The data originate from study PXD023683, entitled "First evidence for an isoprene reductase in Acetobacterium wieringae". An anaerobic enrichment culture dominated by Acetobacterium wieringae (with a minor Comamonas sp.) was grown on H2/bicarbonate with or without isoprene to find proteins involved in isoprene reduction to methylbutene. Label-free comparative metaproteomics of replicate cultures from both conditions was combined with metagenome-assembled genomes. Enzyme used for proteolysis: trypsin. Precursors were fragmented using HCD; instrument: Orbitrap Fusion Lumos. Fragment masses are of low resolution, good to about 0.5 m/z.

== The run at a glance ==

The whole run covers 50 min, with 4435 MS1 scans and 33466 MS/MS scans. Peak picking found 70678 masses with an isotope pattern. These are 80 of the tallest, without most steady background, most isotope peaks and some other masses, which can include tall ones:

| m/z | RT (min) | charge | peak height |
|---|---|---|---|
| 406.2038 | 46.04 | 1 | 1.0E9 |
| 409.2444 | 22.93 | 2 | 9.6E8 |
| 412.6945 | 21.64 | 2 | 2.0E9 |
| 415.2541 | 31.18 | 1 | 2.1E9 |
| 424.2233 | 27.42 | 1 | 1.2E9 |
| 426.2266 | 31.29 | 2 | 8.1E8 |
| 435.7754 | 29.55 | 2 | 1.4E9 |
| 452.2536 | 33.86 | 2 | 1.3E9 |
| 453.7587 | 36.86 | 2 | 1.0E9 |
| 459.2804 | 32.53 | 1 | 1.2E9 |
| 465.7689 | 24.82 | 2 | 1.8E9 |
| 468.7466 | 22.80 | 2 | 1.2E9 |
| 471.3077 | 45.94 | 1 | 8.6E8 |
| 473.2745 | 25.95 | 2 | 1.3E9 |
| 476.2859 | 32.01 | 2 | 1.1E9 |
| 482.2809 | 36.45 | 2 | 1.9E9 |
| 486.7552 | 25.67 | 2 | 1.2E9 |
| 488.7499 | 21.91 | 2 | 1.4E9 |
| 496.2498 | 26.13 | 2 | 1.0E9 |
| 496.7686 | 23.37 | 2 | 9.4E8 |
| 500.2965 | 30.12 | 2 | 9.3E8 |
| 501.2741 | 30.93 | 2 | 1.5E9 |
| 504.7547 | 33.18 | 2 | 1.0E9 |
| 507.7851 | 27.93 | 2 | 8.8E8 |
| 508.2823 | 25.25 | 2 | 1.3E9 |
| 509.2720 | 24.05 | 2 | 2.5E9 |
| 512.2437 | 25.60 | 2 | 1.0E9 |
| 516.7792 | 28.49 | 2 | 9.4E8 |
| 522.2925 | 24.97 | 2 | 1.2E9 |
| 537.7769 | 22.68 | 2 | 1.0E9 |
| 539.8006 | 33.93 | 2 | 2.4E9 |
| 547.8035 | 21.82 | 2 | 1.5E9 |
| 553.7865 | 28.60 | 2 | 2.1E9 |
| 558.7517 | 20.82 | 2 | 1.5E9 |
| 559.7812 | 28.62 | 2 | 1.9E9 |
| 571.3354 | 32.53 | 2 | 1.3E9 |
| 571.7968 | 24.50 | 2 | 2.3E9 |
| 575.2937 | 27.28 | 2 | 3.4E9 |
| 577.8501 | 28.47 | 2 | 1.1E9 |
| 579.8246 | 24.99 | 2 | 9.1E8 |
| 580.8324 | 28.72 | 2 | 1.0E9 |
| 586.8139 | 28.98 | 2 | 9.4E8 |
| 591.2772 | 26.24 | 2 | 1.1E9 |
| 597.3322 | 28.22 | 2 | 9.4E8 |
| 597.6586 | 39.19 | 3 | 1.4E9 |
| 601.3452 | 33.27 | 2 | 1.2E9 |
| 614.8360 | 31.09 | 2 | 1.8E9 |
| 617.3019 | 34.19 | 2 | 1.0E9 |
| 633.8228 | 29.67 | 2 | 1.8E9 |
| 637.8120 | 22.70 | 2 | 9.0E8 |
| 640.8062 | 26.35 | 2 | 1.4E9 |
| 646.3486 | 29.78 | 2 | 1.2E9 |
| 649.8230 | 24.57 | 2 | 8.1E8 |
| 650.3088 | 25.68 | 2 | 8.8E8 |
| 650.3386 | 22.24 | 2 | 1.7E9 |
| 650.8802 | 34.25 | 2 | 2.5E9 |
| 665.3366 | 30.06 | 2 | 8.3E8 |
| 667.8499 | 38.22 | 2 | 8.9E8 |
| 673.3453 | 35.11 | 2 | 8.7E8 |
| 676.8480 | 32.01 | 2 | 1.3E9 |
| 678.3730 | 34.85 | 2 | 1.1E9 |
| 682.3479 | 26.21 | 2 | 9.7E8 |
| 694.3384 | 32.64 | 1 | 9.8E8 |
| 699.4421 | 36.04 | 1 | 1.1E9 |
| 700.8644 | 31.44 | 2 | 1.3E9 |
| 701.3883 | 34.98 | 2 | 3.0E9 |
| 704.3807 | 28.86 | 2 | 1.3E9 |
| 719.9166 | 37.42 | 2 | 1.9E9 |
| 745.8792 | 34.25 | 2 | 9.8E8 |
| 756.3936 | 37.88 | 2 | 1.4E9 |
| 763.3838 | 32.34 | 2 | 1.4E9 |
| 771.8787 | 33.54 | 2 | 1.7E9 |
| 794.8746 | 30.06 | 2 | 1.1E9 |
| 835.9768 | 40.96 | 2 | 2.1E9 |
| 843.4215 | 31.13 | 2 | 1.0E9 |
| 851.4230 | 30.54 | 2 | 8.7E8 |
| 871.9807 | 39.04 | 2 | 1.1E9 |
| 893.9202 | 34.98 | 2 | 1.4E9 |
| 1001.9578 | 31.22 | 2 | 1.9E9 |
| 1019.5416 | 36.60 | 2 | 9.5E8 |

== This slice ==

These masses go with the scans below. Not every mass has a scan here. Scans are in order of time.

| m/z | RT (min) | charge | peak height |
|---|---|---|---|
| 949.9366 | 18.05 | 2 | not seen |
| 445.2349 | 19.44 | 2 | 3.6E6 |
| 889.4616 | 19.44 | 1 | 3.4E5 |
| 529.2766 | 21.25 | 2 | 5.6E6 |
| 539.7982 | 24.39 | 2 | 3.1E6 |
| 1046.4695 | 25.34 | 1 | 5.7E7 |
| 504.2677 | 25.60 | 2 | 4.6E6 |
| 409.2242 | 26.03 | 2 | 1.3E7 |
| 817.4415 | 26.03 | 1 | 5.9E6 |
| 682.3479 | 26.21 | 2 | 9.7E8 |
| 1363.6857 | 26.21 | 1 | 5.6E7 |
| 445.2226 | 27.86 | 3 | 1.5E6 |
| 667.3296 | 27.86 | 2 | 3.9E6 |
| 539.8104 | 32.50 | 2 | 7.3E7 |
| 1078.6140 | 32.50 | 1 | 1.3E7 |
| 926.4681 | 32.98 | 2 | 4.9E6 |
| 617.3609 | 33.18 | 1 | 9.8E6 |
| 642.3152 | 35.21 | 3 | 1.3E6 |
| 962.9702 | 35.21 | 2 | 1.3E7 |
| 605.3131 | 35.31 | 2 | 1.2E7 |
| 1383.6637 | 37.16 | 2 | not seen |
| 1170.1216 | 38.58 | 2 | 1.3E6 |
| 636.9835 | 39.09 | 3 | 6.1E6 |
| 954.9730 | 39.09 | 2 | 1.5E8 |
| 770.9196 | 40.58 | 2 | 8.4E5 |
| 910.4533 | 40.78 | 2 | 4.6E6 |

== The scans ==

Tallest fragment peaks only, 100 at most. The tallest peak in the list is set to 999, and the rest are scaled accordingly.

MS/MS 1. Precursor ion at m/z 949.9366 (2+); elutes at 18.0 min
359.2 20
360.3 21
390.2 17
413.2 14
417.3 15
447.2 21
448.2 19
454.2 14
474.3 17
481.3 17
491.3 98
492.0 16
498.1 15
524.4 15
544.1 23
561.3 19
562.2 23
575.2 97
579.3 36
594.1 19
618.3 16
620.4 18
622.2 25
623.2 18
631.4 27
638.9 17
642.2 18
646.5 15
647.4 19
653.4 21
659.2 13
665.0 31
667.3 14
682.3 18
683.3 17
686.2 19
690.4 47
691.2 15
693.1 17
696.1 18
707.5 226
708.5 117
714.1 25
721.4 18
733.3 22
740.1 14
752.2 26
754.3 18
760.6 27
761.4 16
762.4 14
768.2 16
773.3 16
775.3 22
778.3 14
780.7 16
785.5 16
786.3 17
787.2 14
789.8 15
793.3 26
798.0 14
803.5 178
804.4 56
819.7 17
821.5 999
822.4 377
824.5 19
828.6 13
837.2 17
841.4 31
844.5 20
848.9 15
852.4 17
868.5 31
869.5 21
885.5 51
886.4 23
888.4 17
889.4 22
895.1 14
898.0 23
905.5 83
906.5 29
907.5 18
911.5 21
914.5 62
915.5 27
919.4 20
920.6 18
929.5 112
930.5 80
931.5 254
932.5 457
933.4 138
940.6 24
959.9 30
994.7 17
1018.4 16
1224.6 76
Assignments: none
Candidate peptides: no peptide assigned

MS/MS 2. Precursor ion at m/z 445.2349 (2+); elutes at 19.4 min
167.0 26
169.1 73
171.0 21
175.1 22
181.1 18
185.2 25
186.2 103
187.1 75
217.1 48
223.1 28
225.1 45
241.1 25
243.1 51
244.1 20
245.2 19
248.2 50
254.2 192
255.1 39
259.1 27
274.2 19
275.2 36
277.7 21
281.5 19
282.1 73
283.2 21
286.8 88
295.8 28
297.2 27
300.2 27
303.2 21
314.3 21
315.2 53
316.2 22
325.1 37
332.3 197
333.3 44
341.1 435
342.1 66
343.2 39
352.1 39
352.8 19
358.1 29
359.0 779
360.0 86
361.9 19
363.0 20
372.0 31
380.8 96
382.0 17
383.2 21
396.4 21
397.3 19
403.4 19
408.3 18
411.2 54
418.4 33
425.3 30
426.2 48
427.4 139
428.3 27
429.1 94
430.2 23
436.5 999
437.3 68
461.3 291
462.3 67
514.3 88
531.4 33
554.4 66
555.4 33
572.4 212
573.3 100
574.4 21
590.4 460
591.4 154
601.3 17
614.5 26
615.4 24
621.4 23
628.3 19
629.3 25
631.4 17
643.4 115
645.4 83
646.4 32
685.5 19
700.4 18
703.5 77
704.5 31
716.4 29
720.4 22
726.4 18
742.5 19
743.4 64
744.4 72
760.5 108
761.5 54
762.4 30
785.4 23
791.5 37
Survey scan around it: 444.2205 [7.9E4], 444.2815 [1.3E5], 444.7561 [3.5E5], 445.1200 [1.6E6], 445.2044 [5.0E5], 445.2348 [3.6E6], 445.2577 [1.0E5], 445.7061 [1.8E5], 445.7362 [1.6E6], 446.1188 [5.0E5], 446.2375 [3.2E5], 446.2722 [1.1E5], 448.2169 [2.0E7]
Assignments: 275.2 y2 +KK | 332.3 y3 +G | 461.3 y4 +E | 590.4 y5 +E | 703.5 y6 +I | 760.5 y7 +G | 380.8 y7²⁺ | 300.2 b3 +EGI | 429.1 b4 +E | 314.3 y3-H2O | 315.2 y3-NH3 | 572.4 y5-H2O | 286.8 y5-H2O²⁺ | 169.1 b2-H2O | 282.1 b3-H2O | 411.2 b4-H2O | 436.5 prec-H2O²⁺ | 430.2 b4 M+1 | 462.3 y4 M+1 | 591.4 y5 M+1 | 704.5 y6 M+1 | 761.5 y7 M+1
Candidate peptides:
  EGIEEGKK [near certain, 99%]

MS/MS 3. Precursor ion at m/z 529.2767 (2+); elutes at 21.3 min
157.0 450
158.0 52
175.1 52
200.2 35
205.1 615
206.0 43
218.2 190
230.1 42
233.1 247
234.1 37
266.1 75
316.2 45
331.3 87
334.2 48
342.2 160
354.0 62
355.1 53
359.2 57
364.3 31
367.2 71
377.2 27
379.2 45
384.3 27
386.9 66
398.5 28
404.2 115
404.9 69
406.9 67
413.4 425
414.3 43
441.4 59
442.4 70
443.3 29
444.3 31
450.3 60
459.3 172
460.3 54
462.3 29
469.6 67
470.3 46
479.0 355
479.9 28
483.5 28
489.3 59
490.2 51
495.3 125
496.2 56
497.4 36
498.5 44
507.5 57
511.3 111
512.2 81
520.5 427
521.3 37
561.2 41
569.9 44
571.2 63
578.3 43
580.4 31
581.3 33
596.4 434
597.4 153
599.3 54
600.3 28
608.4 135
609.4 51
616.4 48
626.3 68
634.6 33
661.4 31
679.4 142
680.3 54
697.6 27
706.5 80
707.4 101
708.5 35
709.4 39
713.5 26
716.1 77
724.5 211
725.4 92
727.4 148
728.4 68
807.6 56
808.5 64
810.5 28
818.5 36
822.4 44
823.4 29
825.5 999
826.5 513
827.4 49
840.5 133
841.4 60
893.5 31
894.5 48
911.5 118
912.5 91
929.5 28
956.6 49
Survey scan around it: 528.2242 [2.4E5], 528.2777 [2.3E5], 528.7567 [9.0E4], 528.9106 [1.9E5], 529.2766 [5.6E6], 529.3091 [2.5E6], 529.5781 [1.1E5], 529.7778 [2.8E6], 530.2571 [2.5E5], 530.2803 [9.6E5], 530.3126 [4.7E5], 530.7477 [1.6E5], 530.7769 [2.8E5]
Assignments: 218.2 y2 +AK | 331.3 y3 +L | 459.3 y4 +Q | 596.4 y5 +H | 724.5 y6 +Q | 825.5 y7 +T | 413.4 y7²⁺ | 956.6 y8 +M | 479.0 y8²⁺ | 233.1 b2 +TM | 334.2 b3 +T | 462.3 b4 +Q | 599.3 b5 +H | 727.4 b6 +Q | 840.5 b7 +L | 911.5 b8 +A | 200.2 y2-H2O | 442.4 y4-NH3 | 707.4 y6-NH3 | 807.6 y7-H2O | 808.5 y7-NH3 | 316.2 b3-H2O | 444.3 b4-H2O | 581.3 b5-H2O | 709.4 b6-H2O | 822.4 b7-H2O | 893.5 b8-H2O | 894.5 b8-NH3 | 205.1 a2 | 520.5 prec-H2O²⁺ | 443.3 y4-NH3 M+1 | 460.3 y4 M+1 | 597.4 y5 M+1 | 600.3 b5 M+1 | 708.5 y6-NH3 M+1 | 725.4 y6 M+1 | 728.4 b6 M+1 | 826.5 y7 M+1 | 841.4 b7 M+1
Candidate peptides:
  TMTQHQLAK [near certain, 99%]

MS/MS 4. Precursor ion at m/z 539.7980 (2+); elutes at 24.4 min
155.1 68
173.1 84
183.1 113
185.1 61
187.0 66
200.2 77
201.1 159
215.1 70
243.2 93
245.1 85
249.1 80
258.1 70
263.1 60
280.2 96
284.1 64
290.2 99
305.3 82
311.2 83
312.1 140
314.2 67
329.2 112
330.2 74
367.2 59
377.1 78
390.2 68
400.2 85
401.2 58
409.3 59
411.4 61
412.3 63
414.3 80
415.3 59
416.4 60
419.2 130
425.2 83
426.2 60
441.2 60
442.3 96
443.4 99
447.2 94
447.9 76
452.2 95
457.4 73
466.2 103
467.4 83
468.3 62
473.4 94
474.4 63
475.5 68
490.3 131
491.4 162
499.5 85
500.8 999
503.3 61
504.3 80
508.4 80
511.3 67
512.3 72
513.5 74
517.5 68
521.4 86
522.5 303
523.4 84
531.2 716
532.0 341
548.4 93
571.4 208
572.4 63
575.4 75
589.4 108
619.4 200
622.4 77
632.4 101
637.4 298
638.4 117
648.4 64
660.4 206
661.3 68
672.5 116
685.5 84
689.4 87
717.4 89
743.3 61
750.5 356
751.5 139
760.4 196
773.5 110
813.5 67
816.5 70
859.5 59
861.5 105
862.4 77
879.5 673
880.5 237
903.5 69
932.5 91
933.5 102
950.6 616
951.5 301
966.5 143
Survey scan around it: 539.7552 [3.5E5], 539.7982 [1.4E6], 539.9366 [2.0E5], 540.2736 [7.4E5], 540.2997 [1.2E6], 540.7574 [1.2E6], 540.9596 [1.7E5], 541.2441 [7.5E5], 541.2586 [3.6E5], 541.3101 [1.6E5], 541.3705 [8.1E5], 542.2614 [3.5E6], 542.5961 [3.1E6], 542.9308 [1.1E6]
Assignments: 305.3 y3 +GTK | 419.2 y4 +N | 490.3 y5 +A | 637.4 y6 +F | 750.5 y7 +I | 879.5 y8 +E | 950.6 y9 +A | 200.2 b2 +KA | 329.2 b3 +E | 442.3 b4 +I | 589.4 b5 +F | 660.4 b6 +A | 932.5 b9 +NGT | 619.4 y6-H2O | 861.5 y8-H2O | 183.1 b2-NH3 | 311.2 b3-H2O | 312.1 b3-NH3 | 425.2 b4-NH3 | 571.4 b5-H2O | 813.5 b8-H2O | 414.3 a4 | 531.2 prec-H2O²⁺ | 638.4 y6 M+1 | 661.3 b6 M+1 | 751.5 y7 M+1 | 880.5 y8 M+1 | 951.5 y9 M+1
Candidate peptides:
  KAEIFANGTK [near certain, 99%]

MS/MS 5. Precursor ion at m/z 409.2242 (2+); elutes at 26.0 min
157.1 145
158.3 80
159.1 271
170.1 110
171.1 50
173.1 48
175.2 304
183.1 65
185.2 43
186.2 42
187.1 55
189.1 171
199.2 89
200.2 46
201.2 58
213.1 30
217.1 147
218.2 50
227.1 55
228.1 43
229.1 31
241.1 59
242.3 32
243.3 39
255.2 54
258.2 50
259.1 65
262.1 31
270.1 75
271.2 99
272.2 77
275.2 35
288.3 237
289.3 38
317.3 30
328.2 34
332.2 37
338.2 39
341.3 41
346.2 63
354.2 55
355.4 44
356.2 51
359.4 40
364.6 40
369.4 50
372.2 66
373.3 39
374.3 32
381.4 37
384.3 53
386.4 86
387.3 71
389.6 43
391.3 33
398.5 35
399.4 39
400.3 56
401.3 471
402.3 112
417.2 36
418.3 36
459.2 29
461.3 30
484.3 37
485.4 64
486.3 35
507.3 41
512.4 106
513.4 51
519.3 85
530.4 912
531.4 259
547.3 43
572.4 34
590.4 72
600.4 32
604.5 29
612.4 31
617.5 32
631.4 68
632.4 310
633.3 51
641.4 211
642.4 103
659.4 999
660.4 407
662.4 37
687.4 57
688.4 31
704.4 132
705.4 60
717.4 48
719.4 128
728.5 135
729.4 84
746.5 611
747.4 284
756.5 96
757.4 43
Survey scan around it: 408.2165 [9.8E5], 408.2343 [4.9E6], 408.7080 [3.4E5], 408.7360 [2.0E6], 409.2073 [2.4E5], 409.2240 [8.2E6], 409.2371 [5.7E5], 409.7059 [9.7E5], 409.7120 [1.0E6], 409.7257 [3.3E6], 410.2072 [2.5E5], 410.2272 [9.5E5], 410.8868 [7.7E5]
Assignments: 175.2 y1 +R | 401.3 y3 +LI | 530.4 y4 +E | 659.4 y5 +E | 746.5 y6 +S | 159.1 b2 +AS | 417.2 b4 +EE | 384.3 y3-NH3 | 641.4 y5-H2O | 728.5 y6-H2O | 270.1 b3-H2O | 271.2 y2-NH3 or b3-NH3 | 288.3 y2 or b3 | 512.4 y4-H2O or b5-H2O | 402.3 y3 M+1 | 531.4 y4 M+1 | 660.4 y5 M+1 | 747.4 y6 M+1
Candidate peptides:
  ASEELIR [near certain, 99%]

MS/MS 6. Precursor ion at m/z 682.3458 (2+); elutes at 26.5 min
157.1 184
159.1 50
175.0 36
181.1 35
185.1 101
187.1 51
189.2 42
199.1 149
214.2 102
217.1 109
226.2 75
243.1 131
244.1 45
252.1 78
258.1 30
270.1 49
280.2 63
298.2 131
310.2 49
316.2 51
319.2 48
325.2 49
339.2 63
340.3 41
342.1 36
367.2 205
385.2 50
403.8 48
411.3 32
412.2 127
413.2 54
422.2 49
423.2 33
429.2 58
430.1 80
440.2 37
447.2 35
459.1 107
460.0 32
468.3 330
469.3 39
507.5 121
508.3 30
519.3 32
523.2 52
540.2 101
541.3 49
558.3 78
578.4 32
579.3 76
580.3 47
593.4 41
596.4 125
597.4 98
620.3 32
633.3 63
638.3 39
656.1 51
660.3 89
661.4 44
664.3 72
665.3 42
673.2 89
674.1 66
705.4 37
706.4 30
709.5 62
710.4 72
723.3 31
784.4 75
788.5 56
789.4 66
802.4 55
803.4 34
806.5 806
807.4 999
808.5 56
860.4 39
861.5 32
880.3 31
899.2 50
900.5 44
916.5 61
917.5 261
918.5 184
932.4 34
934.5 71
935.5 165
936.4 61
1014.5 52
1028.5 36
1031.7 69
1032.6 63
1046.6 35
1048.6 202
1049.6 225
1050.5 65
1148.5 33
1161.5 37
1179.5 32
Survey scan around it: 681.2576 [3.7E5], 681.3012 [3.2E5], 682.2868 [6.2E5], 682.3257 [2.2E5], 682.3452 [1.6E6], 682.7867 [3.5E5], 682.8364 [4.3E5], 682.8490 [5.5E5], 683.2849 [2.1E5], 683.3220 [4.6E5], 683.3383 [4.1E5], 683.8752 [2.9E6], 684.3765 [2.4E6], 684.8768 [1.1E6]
Assignments: 310.2 y2 +YK | 367.2 y3 +G | 468.3 y4 +T | 596.4 y5 +Q | 709.5 y6 +I | 806.5 y7 +P | 934.5 y8 +Q | 1048.6 y9 +N | 217.1 b2 +ES | 316.2 b3 +V | 430.1 b4 +N | 558.3 b5 +Q | 578.4 y5-H2O | 579.3 y5-NH3 | 788.5 y7-H2O | 789.4 y7-NH3 | 917.5 y8-NH3 | 199.1 b2-H2O | 298.2 b3-H2O | 412.2 b4-H2O | 540.2 b5-H2O | 638.3 b6-NH3 | 189.2 a2 | 673.2 prec-H2O²⁺ | 469.3 y4 M+1 | 918.5 y8-NH3 M+1
Candidate peptides:
  ESVNQPIQTGYK [near certain, 99%]

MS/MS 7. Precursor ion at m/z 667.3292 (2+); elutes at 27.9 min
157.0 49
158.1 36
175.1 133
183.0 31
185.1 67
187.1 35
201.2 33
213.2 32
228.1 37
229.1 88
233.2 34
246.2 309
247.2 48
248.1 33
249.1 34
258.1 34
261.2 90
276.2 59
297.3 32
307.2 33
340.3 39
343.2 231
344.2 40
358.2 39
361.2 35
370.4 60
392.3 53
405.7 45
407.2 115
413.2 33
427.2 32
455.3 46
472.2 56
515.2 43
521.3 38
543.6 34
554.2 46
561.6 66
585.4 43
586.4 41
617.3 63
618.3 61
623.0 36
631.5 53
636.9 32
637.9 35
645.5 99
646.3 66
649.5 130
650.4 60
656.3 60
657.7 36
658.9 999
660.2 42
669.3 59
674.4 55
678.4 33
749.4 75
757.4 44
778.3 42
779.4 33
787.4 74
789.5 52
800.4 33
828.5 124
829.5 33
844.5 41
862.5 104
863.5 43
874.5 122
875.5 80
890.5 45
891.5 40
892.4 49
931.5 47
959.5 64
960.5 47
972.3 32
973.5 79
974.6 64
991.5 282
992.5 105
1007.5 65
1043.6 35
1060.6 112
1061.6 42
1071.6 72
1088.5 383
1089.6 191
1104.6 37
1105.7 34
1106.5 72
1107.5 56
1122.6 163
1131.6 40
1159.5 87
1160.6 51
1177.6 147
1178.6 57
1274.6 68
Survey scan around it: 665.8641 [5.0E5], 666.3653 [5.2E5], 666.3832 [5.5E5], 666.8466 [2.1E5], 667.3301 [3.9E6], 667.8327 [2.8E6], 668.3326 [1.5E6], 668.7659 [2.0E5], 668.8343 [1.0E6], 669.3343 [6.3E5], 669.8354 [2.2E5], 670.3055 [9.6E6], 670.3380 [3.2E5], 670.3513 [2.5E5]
Assignments: 175.1 y1 +R | 246.2 y2 +A | 678.4 y6 | 749.4 y7 +A | 862.5 y8 +L | 991.5 y9 +E | 1106.5 y10 +D | 1177.6 y11 +A | 343.2 b3 +RAD | 472.2 b4 +E | 585.4 b5 +L | 656.3 b6 +A | 757.4 b7 +T | 828.5 b8 +A | 959.5 b9 +M | 1088.5 b10 +E | 1159.5 b11 +A | 229.1 y2-NH3 | 358.2 y3-NH3 | 844.5 y8-H2O | 973.5 y9-H2O | 1071.6 b10-NH3 | 931.5 a9 | 1060.6 a10 | 1131.6 a11 | 829.5 b8 M+1 | 863.5 y8 M+1 | 960.5 b9 M+1 | 992.5 y9 M+1 | 1107.5 y10 M+1 | 1178.6 y11 M+1
Candidate peptides:
  RADELATAMEAR [near certain, 99%]

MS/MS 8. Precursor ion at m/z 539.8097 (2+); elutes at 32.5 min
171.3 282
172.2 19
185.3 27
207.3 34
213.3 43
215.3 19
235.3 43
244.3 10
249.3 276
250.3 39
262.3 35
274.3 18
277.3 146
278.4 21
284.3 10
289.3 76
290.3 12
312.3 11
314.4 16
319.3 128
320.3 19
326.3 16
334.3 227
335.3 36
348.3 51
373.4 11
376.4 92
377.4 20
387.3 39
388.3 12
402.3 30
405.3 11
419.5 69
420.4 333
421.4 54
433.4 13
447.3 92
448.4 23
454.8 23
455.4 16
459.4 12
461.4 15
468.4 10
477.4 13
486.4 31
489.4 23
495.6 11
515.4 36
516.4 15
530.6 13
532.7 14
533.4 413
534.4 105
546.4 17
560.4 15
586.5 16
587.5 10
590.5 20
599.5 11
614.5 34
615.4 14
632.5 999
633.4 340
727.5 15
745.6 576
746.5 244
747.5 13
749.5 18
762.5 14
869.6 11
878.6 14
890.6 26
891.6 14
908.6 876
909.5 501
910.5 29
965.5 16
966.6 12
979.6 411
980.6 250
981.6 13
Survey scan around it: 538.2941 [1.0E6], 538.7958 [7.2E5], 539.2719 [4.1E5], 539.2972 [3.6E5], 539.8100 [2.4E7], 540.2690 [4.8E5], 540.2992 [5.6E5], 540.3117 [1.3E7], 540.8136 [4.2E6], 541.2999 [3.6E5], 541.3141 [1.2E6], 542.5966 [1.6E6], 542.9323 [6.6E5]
Assignments: 262.3 y2 +DK | 319.3 y3 +G | 420.4 y4 +T | 533.4 y5 +L | 632.5 y6 +V | 745.6 y7 +I | 908.6 y8 +Y | 979.6 y9 +A | 171.3 b2 +VA | 334.3 b3 +Y | 447.3 b4 +I | 402.3 y4-H2O | 515.4 y5-H2O | 614.5 y6-H2O | 890.6 y8-H2O | 419.5 a4 | 421.4 y4 M+1 | 448.4 b4 M+1 | 534.4 y5 M+1 | 633.4 y6 M+1 | 746.5 y7 M+1 | 909.5 y8 M+1 | 980.6 y9 M+1
Candidate peptides:
  VAYIVLTGDK [near certain, 99%]

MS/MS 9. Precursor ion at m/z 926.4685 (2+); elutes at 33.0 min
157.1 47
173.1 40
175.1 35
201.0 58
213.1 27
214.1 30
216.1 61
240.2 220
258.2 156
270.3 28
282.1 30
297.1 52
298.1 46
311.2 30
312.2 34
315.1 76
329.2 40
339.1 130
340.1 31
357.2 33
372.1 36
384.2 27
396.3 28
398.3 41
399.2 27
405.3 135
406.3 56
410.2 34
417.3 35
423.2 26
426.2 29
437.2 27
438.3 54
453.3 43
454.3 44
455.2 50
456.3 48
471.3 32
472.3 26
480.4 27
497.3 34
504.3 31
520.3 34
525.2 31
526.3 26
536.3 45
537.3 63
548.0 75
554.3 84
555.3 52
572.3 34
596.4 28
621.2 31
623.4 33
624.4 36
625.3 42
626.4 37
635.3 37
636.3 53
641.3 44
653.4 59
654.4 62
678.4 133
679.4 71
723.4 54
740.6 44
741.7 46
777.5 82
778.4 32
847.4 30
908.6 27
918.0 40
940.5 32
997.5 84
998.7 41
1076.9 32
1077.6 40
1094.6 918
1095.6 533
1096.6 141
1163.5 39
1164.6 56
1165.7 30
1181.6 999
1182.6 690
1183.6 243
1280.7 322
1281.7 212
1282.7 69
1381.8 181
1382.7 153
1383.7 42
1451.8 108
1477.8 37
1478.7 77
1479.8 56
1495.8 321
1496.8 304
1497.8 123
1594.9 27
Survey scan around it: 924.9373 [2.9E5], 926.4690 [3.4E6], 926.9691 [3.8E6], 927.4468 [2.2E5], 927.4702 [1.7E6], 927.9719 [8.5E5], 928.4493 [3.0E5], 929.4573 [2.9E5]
Assignments: 175.1 y1 +R | 405.3 y3 +MV | 520.3 y4 +D | 678.4 y6 +GT | 777.5 y7 +V | 940.5 y8 +Y | 997.5 y9 +G | 1094.6 y10 +P | 1181.6 y11 +S | 1280.7 y12 +V | 1381.8 y13 +T | 1495.8 y14 +N | 1594.9 y15 +V | 258.2 b3 +GVT | 471.3 b5 +VN | 572.3 b6 +T | 1077.6 y10-NH3 | 1164.6 y11-NH3 | 1477.8 y14-H2O | 240.2 b3-H2O | 339.1 b4-H2O | 453.3 b5-H2O | 454.3 b5-NH3 | 554.3 b6-H2O | 653.4 b7-H2O | 654.4 b7-NH3 | 329.2 a4 | 679.4 y6 M+1 | 778.4 y7 M+1 | 998.7 y9 M+1 | 1095.6 y10 M+1 | 1165.7 y11-NH3 M+1 | 1182.6 y11 M+1 | 1281.7 y12 M+1 | 1382.7 y13 M+1 | 1496.8 y14 M+1
Candidate peptides:
  GVTVNTVSPGYVGTDMVR [near certain, 99%]

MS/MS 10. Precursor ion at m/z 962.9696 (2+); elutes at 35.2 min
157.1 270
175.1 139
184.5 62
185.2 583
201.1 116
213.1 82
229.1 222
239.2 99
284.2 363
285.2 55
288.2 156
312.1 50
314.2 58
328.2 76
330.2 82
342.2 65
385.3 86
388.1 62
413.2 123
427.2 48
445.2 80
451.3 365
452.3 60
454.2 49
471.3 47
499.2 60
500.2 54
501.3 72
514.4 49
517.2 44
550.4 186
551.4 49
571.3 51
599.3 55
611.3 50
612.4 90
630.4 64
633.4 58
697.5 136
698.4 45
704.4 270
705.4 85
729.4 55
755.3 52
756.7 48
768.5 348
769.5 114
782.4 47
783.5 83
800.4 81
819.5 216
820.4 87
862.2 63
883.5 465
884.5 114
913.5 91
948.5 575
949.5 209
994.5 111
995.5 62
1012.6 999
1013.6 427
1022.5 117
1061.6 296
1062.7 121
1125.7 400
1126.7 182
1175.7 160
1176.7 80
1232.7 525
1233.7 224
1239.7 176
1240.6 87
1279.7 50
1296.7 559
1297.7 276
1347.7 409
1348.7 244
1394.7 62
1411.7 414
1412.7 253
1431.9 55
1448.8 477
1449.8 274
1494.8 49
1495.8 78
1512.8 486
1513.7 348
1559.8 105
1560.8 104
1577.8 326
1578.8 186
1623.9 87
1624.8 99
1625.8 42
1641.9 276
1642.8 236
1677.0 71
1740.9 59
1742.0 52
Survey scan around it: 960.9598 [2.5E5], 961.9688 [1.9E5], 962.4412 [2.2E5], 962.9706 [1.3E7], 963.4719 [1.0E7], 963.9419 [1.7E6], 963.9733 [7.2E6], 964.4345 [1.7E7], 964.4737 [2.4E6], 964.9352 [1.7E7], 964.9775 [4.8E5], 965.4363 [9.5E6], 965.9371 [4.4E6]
Assignments: 175.1 y1 +R | 288.2 y2 +L | 451.3 y3 +Y | 550.4 y4 +V | 697.5 y5 +M[Oxidation] | 768.5 y6 +A | 883.5 y7 +D | 1012.6 y8 +E | 1125.7 y9 +I | 1239.7 y10 +N | 1296.7 y11 +G | 1411.7 y12 +D | 1512.8 y13 +T | 1641.9 y14 +E | 1740.9 y15 +V | 185.2 b2 +AL | 284.2 b3 +V | 413.2 b4 +E | 514.4 b5 +T | 800.4 b8 +DGN | 913.5 b9 +I | 994.5 y8-H2O | 1279.7 y11-NH3 | 1394.7 y12-NH3 | 1494.8 y13-H2O | 1495.8 y13-NH3 | 1623.9 y14-H2O | 1624.8 y14-NH3 | 611.3 b6-H2O | 782.4 b8-H2O | 783.5 b8-NH3 | 385.3 a4 | 157.1 y1-H2O or a2 | 452.3 y3 M+1 | 551.4 y4 M+1 | 698.4 y5 M+1 | 769.5 y6 M+1 | 884.5 y7 M+1 | 1013.6 y8 M+1 | 1126.7 y9 M+1 | 1240.6 y10 M+1 | 1297.7 y11 M+1 | 1412.7 y12 M+1 | 1513.7 y13 M+1 | 1625.8 y14-NH3 M+1 | 1642.8 y14 M+1 | 1742.0 y15 M+1
Candidate peptides:
  ALVETDGNIEDAM[Oxidation]VYLR [near certain, 99%]

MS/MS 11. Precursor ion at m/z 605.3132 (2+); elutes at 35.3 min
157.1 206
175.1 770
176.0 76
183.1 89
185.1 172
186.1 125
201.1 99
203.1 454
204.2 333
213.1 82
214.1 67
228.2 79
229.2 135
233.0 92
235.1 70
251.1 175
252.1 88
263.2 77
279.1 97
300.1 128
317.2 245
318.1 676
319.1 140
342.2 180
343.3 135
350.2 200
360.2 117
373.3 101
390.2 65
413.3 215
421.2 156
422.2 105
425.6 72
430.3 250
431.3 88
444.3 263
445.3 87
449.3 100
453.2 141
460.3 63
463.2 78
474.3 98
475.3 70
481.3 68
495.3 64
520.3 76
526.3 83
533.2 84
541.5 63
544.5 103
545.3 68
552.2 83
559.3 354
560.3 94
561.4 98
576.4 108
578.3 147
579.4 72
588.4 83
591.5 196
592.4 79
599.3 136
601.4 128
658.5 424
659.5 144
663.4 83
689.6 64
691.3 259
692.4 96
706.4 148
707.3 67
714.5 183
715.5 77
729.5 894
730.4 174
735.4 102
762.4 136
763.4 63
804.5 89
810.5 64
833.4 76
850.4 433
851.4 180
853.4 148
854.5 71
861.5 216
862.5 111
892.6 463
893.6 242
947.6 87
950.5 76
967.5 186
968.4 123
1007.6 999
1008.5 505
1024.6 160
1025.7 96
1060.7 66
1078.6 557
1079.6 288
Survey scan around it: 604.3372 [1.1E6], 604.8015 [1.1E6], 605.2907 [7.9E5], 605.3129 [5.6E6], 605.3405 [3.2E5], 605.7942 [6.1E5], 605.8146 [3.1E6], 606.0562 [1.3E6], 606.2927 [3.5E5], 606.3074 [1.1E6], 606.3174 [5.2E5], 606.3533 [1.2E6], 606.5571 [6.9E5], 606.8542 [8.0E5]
Assignments: 204.2 y2 +GK | 317.2 y3 +I | 430.3 y4 +L | 559.3 y5 +E | 658.5 y6 +V | 729.5 y7 +A | 892.6 y8 +Y | 1007.6 y9 +D | 1078.6 y10 +A | 203.1 b2 +MA | 318.1 b3 +D | 481.3 b4 +Y | 552.2 b5 +A | 413.3 y4-NH3 | 541.5 y5-H2O | 1060.7 y10-H2O | 185.1 b2-H2O | 300.1 b3-H2O | 463.2 b4-H2O | 762.4 b7-H2O | 175.1 a2 | 453.2 a4 | 431.3 y4 M+1 | 560.3 y5 M+1 | 659.5 y6 M+1 | 730.4 y7 M+1 | 763.4 b7-H2O M+1 | 893.6 y8 M+1 | 1008.5 y9 M+1 | 1079.6 y10 M+1
Candidate peptides:
  MADYAVELIGK [near certain, 99%]

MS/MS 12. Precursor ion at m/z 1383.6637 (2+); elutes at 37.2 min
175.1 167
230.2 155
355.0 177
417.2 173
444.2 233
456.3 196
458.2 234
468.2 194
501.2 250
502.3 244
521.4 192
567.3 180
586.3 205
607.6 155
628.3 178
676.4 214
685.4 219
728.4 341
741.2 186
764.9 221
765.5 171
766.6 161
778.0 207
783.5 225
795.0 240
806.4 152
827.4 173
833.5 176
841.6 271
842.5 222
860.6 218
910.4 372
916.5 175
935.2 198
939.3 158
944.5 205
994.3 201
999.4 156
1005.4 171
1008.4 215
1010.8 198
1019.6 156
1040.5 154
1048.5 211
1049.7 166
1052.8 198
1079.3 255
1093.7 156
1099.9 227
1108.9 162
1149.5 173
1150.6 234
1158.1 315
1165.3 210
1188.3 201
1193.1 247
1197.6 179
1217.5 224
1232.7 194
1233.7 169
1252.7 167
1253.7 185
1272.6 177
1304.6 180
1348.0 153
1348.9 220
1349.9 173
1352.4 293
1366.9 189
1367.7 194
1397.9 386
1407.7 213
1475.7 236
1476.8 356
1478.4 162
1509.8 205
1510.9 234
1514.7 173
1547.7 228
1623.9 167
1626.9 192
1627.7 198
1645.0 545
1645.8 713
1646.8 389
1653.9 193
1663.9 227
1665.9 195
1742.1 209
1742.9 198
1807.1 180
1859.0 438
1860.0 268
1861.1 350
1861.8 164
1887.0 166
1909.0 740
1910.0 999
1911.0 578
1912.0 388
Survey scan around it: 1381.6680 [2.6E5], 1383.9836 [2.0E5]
Assignments: none
Candidate peptides: no reliable match

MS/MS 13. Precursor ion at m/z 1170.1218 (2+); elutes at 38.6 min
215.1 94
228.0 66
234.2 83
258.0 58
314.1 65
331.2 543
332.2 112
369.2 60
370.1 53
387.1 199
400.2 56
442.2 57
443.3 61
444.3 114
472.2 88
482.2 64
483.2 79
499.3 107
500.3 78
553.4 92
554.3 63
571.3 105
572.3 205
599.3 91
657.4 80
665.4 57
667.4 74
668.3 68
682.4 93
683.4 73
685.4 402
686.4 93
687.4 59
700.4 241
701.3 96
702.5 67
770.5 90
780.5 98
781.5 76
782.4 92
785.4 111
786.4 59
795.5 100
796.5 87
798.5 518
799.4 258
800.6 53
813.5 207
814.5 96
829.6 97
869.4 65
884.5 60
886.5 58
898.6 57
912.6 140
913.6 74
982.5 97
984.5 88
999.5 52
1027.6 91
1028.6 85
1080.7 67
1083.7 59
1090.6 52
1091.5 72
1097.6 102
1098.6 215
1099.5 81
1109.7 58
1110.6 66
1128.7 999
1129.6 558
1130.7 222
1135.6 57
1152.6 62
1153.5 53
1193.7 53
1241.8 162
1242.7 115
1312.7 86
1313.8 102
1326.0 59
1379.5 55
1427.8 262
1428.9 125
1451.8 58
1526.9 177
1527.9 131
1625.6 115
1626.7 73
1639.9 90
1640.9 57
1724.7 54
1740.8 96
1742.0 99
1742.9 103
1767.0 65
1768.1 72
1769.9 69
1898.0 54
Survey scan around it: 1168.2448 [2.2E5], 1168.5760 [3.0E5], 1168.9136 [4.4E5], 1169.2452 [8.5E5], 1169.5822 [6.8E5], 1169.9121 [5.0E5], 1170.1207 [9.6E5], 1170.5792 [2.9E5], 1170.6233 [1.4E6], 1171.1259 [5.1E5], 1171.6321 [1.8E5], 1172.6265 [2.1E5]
Assignments: 234.2 y2 +SK | 331.2 y3 +P | 444.3 y4 +I | 685.4 y6 +QL | 829.6 y8 +SG | 1128.7 y11 +PSD | 1241.8 y12 +I | 1312.7 y13 +A | 1427.8 y14 +D | 1526.9 y15 +V | 1639.9 y16 +I | 1898.0 y18 +EE | 215.1 b2 +TL | 442.2 b4 +VQ | 571.3 b5 +E | 700.4 b6 +E | 813.5 b7 +I | 912.6 b8 +V | 1027.6 b9 +D | 1098.6 b10 +A | 667.4 y6-H2O | 1110.6 y11-H2O | 553.4 b5-H2O | 682.4 b6-H2O | 795.5 b7-H2O | 1080.7 b10-H2O | 1193.7 b11-H2O | 785.4 a7 | 884.5 a8 | 686.4 y6 M+1 | 701.3 b6 M+1 | 814.5 b7 M+1 | 913.6 b8 M+1 | 1099.5 b10 M+1 | 1129.6 y11 M+1 | 1242.7 y12 M+1 | 1428.9 y14 M+1 | 1527.9 y15 M+1 | 1640.9 y16 M+1
Candidate peptides:
  TLVQEEIVDAIPSDSGQLIPSK [near certain, 98%]

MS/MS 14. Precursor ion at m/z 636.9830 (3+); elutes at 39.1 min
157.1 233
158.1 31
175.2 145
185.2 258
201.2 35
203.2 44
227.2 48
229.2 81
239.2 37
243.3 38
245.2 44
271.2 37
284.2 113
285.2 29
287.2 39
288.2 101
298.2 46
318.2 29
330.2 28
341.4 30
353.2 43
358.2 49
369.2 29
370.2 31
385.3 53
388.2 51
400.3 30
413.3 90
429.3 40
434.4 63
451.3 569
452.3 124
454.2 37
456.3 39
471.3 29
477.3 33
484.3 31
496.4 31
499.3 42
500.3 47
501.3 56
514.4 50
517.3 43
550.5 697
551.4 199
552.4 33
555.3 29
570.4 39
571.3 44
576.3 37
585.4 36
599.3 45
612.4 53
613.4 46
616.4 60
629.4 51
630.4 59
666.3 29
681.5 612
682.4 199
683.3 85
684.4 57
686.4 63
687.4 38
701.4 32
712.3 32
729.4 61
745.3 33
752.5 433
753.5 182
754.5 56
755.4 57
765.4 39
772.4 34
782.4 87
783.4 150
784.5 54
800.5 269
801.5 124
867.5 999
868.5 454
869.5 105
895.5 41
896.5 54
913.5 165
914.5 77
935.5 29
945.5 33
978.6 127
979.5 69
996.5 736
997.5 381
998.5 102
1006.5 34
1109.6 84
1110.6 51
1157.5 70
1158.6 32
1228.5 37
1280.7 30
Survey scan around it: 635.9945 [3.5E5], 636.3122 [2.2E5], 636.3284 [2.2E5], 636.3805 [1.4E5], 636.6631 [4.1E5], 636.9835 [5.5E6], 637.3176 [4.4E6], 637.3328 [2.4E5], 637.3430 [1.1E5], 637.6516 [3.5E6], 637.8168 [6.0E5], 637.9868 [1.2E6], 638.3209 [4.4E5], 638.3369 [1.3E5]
Relative to scan 10, this peptide measures about 16.00 Da lighter. Shared peaks include scan 10's b4, b5, b8, b9, y1, y2, y3 and y4. Moved by the same mass: scan 10's y5 to 681.5, y6 to 752.5, y7 to 867.5, y8 to 996.5, y9 to 1109.6.
Assignments: 175.2 y1 +R | 288.2 y2 +L | 451.3 y3 +Y | 550.5 y4 +V | 681.5 y5 +M | 752.5 y6 +A | 867.5 y7 +D | 996.5 y8 +E | 1109.6 y9 +I | 1280.7 y11 +GN | 185.2 b2 +AL | 284.2 b3 +V | 413.3 b4 +E | 514.4 b5 +T | 629.4 b6 +D | 686.4 b7 +G | 800.5 b8 +N | 913.5 b9 +I | 1157.5 b11 +ED | 1228.5 b12 +A | 271.2 y2-NH3 | 978.6 y8-H2O | 496.4 b5-H2O | 782.4 b8-H2O | 783.4 b8-NH3 | 895.5 b9-H2O | 157.1 y1-H2O or a2 | 452.3 y3 M+1 | 551.4 y4 M+1 | 682.4 y5 M+1 | 753.5 y6 M+1 | 784.5 b8-NH3 M+1 | 801.5 b8 M+1 | 868.5 y7 M+1 | 914.5 b9 M+1 | 997.5 y8 M+1 | 1110.6 y9 M+1 | 1158.6 b11 M+1
Candidate peptides:
  ALVETDGNIEDAMVYLR [near certain, 99%]

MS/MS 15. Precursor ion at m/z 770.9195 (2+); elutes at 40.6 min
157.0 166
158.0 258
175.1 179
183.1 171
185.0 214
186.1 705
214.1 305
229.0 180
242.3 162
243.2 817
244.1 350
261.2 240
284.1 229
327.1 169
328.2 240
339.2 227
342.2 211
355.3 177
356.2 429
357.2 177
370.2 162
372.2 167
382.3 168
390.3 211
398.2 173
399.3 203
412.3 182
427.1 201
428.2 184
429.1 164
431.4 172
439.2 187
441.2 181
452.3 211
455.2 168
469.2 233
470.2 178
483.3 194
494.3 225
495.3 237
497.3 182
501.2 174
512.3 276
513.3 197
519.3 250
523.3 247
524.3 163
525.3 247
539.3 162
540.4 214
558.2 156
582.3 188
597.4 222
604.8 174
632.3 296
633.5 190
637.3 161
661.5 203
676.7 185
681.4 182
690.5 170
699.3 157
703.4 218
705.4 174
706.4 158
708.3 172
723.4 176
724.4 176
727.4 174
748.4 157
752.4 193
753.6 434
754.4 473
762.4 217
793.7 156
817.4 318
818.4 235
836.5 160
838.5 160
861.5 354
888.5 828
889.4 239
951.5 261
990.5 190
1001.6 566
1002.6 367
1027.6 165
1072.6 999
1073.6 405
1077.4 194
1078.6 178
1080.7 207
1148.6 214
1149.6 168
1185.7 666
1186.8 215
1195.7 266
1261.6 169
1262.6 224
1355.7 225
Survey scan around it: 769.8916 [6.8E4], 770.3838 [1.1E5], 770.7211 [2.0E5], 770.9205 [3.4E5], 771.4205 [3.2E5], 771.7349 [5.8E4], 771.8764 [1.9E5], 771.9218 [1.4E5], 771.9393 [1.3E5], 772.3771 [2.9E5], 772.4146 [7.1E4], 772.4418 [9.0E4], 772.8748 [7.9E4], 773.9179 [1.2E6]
Assignments: 261.2 y2 +NK | 390.3 y3 +E | 519.3 y4 +E | 632.3 y5 +L | 703.4 y6 +A | 817.4 y7 +N | 888.5 y8 +A | 1001.6 y9 +I | 1072.6 y10 +A | 1185.7 y11 +L | 1355.7 y13 +GL | 186.1 b2 +NA | 243.2 b3 +G | 356.2 b4 +L | 469.2 b5 +L | 540.4 b6 +A | 838.5 b9 +IAN | 372.2 y3-H2O | 339.2 b4-NH3 | 452.3 b5-NH3 | 523.3 b6-NH3 | 1262.6 b13-H2O | 328.2 a4 | 512.3 a6 | 889.4 y8 M+1 | 1002.6 y9 M+1 | 1073.6 y10 M+1 | 1186.8 y11 M+1
Candidate peptides:
  NAGLLAIANALEENK [near certain, 99%]

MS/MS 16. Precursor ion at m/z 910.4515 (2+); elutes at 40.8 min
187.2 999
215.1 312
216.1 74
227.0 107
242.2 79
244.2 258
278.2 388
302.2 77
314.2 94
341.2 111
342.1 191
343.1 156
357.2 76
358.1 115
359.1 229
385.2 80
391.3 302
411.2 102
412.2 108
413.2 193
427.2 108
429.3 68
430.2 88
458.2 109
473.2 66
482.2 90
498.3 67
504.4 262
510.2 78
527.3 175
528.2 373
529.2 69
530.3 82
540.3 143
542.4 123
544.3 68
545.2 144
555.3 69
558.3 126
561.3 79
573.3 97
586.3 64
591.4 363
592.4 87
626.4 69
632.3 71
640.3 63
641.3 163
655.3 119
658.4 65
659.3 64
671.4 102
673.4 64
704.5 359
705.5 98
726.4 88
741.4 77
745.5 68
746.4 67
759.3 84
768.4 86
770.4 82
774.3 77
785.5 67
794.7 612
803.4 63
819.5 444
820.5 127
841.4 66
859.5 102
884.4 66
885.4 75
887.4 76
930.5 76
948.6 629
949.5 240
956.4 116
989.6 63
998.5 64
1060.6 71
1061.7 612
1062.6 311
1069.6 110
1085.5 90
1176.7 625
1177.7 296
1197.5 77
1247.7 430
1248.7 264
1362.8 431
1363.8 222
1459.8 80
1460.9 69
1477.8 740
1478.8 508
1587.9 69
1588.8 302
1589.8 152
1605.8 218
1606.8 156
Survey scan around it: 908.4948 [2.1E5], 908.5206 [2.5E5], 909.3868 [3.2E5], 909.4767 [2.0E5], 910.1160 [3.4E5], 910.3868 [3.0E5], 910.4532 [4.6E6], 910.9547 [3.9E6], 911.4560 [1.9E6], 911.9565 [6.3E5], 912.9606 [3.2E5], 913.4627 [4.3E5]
Assignments: 278.2 y2 +MK | 391.3 y3 +I | 504.4 y4 +L | 591.4 y5 +S | 704.5 y6 +L | 819.5 y7 +D | 948.6 y8 +E | 1061.7 y9 +L | 1176.7 y10 +D | 1247.7 y11 +A | 1362.8 y12 +D | 1477.8 y13 +D | 1605.8 y14 +Q | 803.4 y14²⁺ | 215.1 b2 +TL | 458.2 b4 +QD | 573.3 b5 +D | 759.3 b7 +AD | 930.5 y8-H2O | 1459.8 y13-H2O | 1587.9 y14-H2O | 1588.8 y14-NH3 | 555.3 b5-H2O | 626.4 b6-H2O | 741.4 b7-H2O | 187.2 a2 | 430.2 a4 | 545.2 a5 | 592.4 y5 M+1 | 705.5 y6 M+1 | 820.5 y7 M+1 | 949.5 y8 M+1 | 1062.6 y9 M+1 | 1177.7 y10 M+1 | 1248.7 y11 M+1 | 1363.8 y12 M+1 | 1460.9 y13-H2O M+1 | 1478.8 y13 M+1 | 1589.8 y14-NH3 M+1 | 1606.8 y14 M+1
Candidate peptides:
  TLQDDADLEDLSLIMK [near certain, 99%]

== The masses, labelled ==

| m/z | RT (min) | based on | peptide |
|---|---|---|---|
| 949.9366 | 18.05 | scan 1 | unknown |
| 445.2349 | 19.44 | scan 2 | EGIEEGKK |
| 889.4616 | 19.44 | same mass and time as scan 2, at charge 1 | EGIEEGKK |
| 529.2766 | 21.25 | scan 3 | TMTQHQLAK |
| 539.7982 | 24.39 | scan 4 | KAEIFANGTK |
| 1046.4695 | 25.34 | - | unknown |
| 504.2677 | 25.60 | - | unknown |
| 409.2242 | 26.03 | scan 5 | ASEELIR |
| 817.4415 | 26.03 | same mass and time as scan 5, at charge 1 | ASEELIR |
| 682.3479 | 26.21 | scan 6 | ESVNQPIQTGYK |
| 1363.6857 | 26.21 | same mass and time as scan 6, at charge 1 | ESVNQPIQTGYK |
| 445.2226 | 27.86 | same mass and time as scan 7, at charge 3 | RADELATAMEAR |
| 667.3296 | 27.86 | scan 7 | RADELATAMEAR |
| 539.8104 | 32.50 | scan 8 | VAYIVLTGDK |
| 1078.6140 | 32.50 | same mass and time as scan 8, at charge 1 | VAYIVLTGDK |
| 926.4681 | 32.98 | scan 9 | GVTVNTVSPGYVGTDMVR |
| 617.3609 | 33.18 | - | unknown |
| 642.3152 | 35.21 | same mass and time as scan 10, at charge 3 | ALVETDGNIEDAM[Oxidation]VYLR |
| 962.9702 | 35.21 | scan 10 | ALVETDGNIEDAM[Oxidation]VYLR |
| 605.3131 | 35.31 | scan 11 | MADYAVELIGK |
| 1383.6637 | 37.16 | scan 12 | unknown |
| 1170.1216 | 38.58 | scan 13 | TLVQEEIVDAIPSDSGQLIPSK |
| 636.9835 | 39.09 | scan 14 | ALVETDGNIEDAMVYLR |
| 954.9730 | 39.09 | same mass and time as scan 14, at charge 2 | ALVETDGNIEDAMVYLR |
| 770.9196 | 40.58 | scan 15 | NAGLLAIANALEENK |
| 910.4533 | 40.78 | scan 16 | TLQDDADLEDLSLIMK |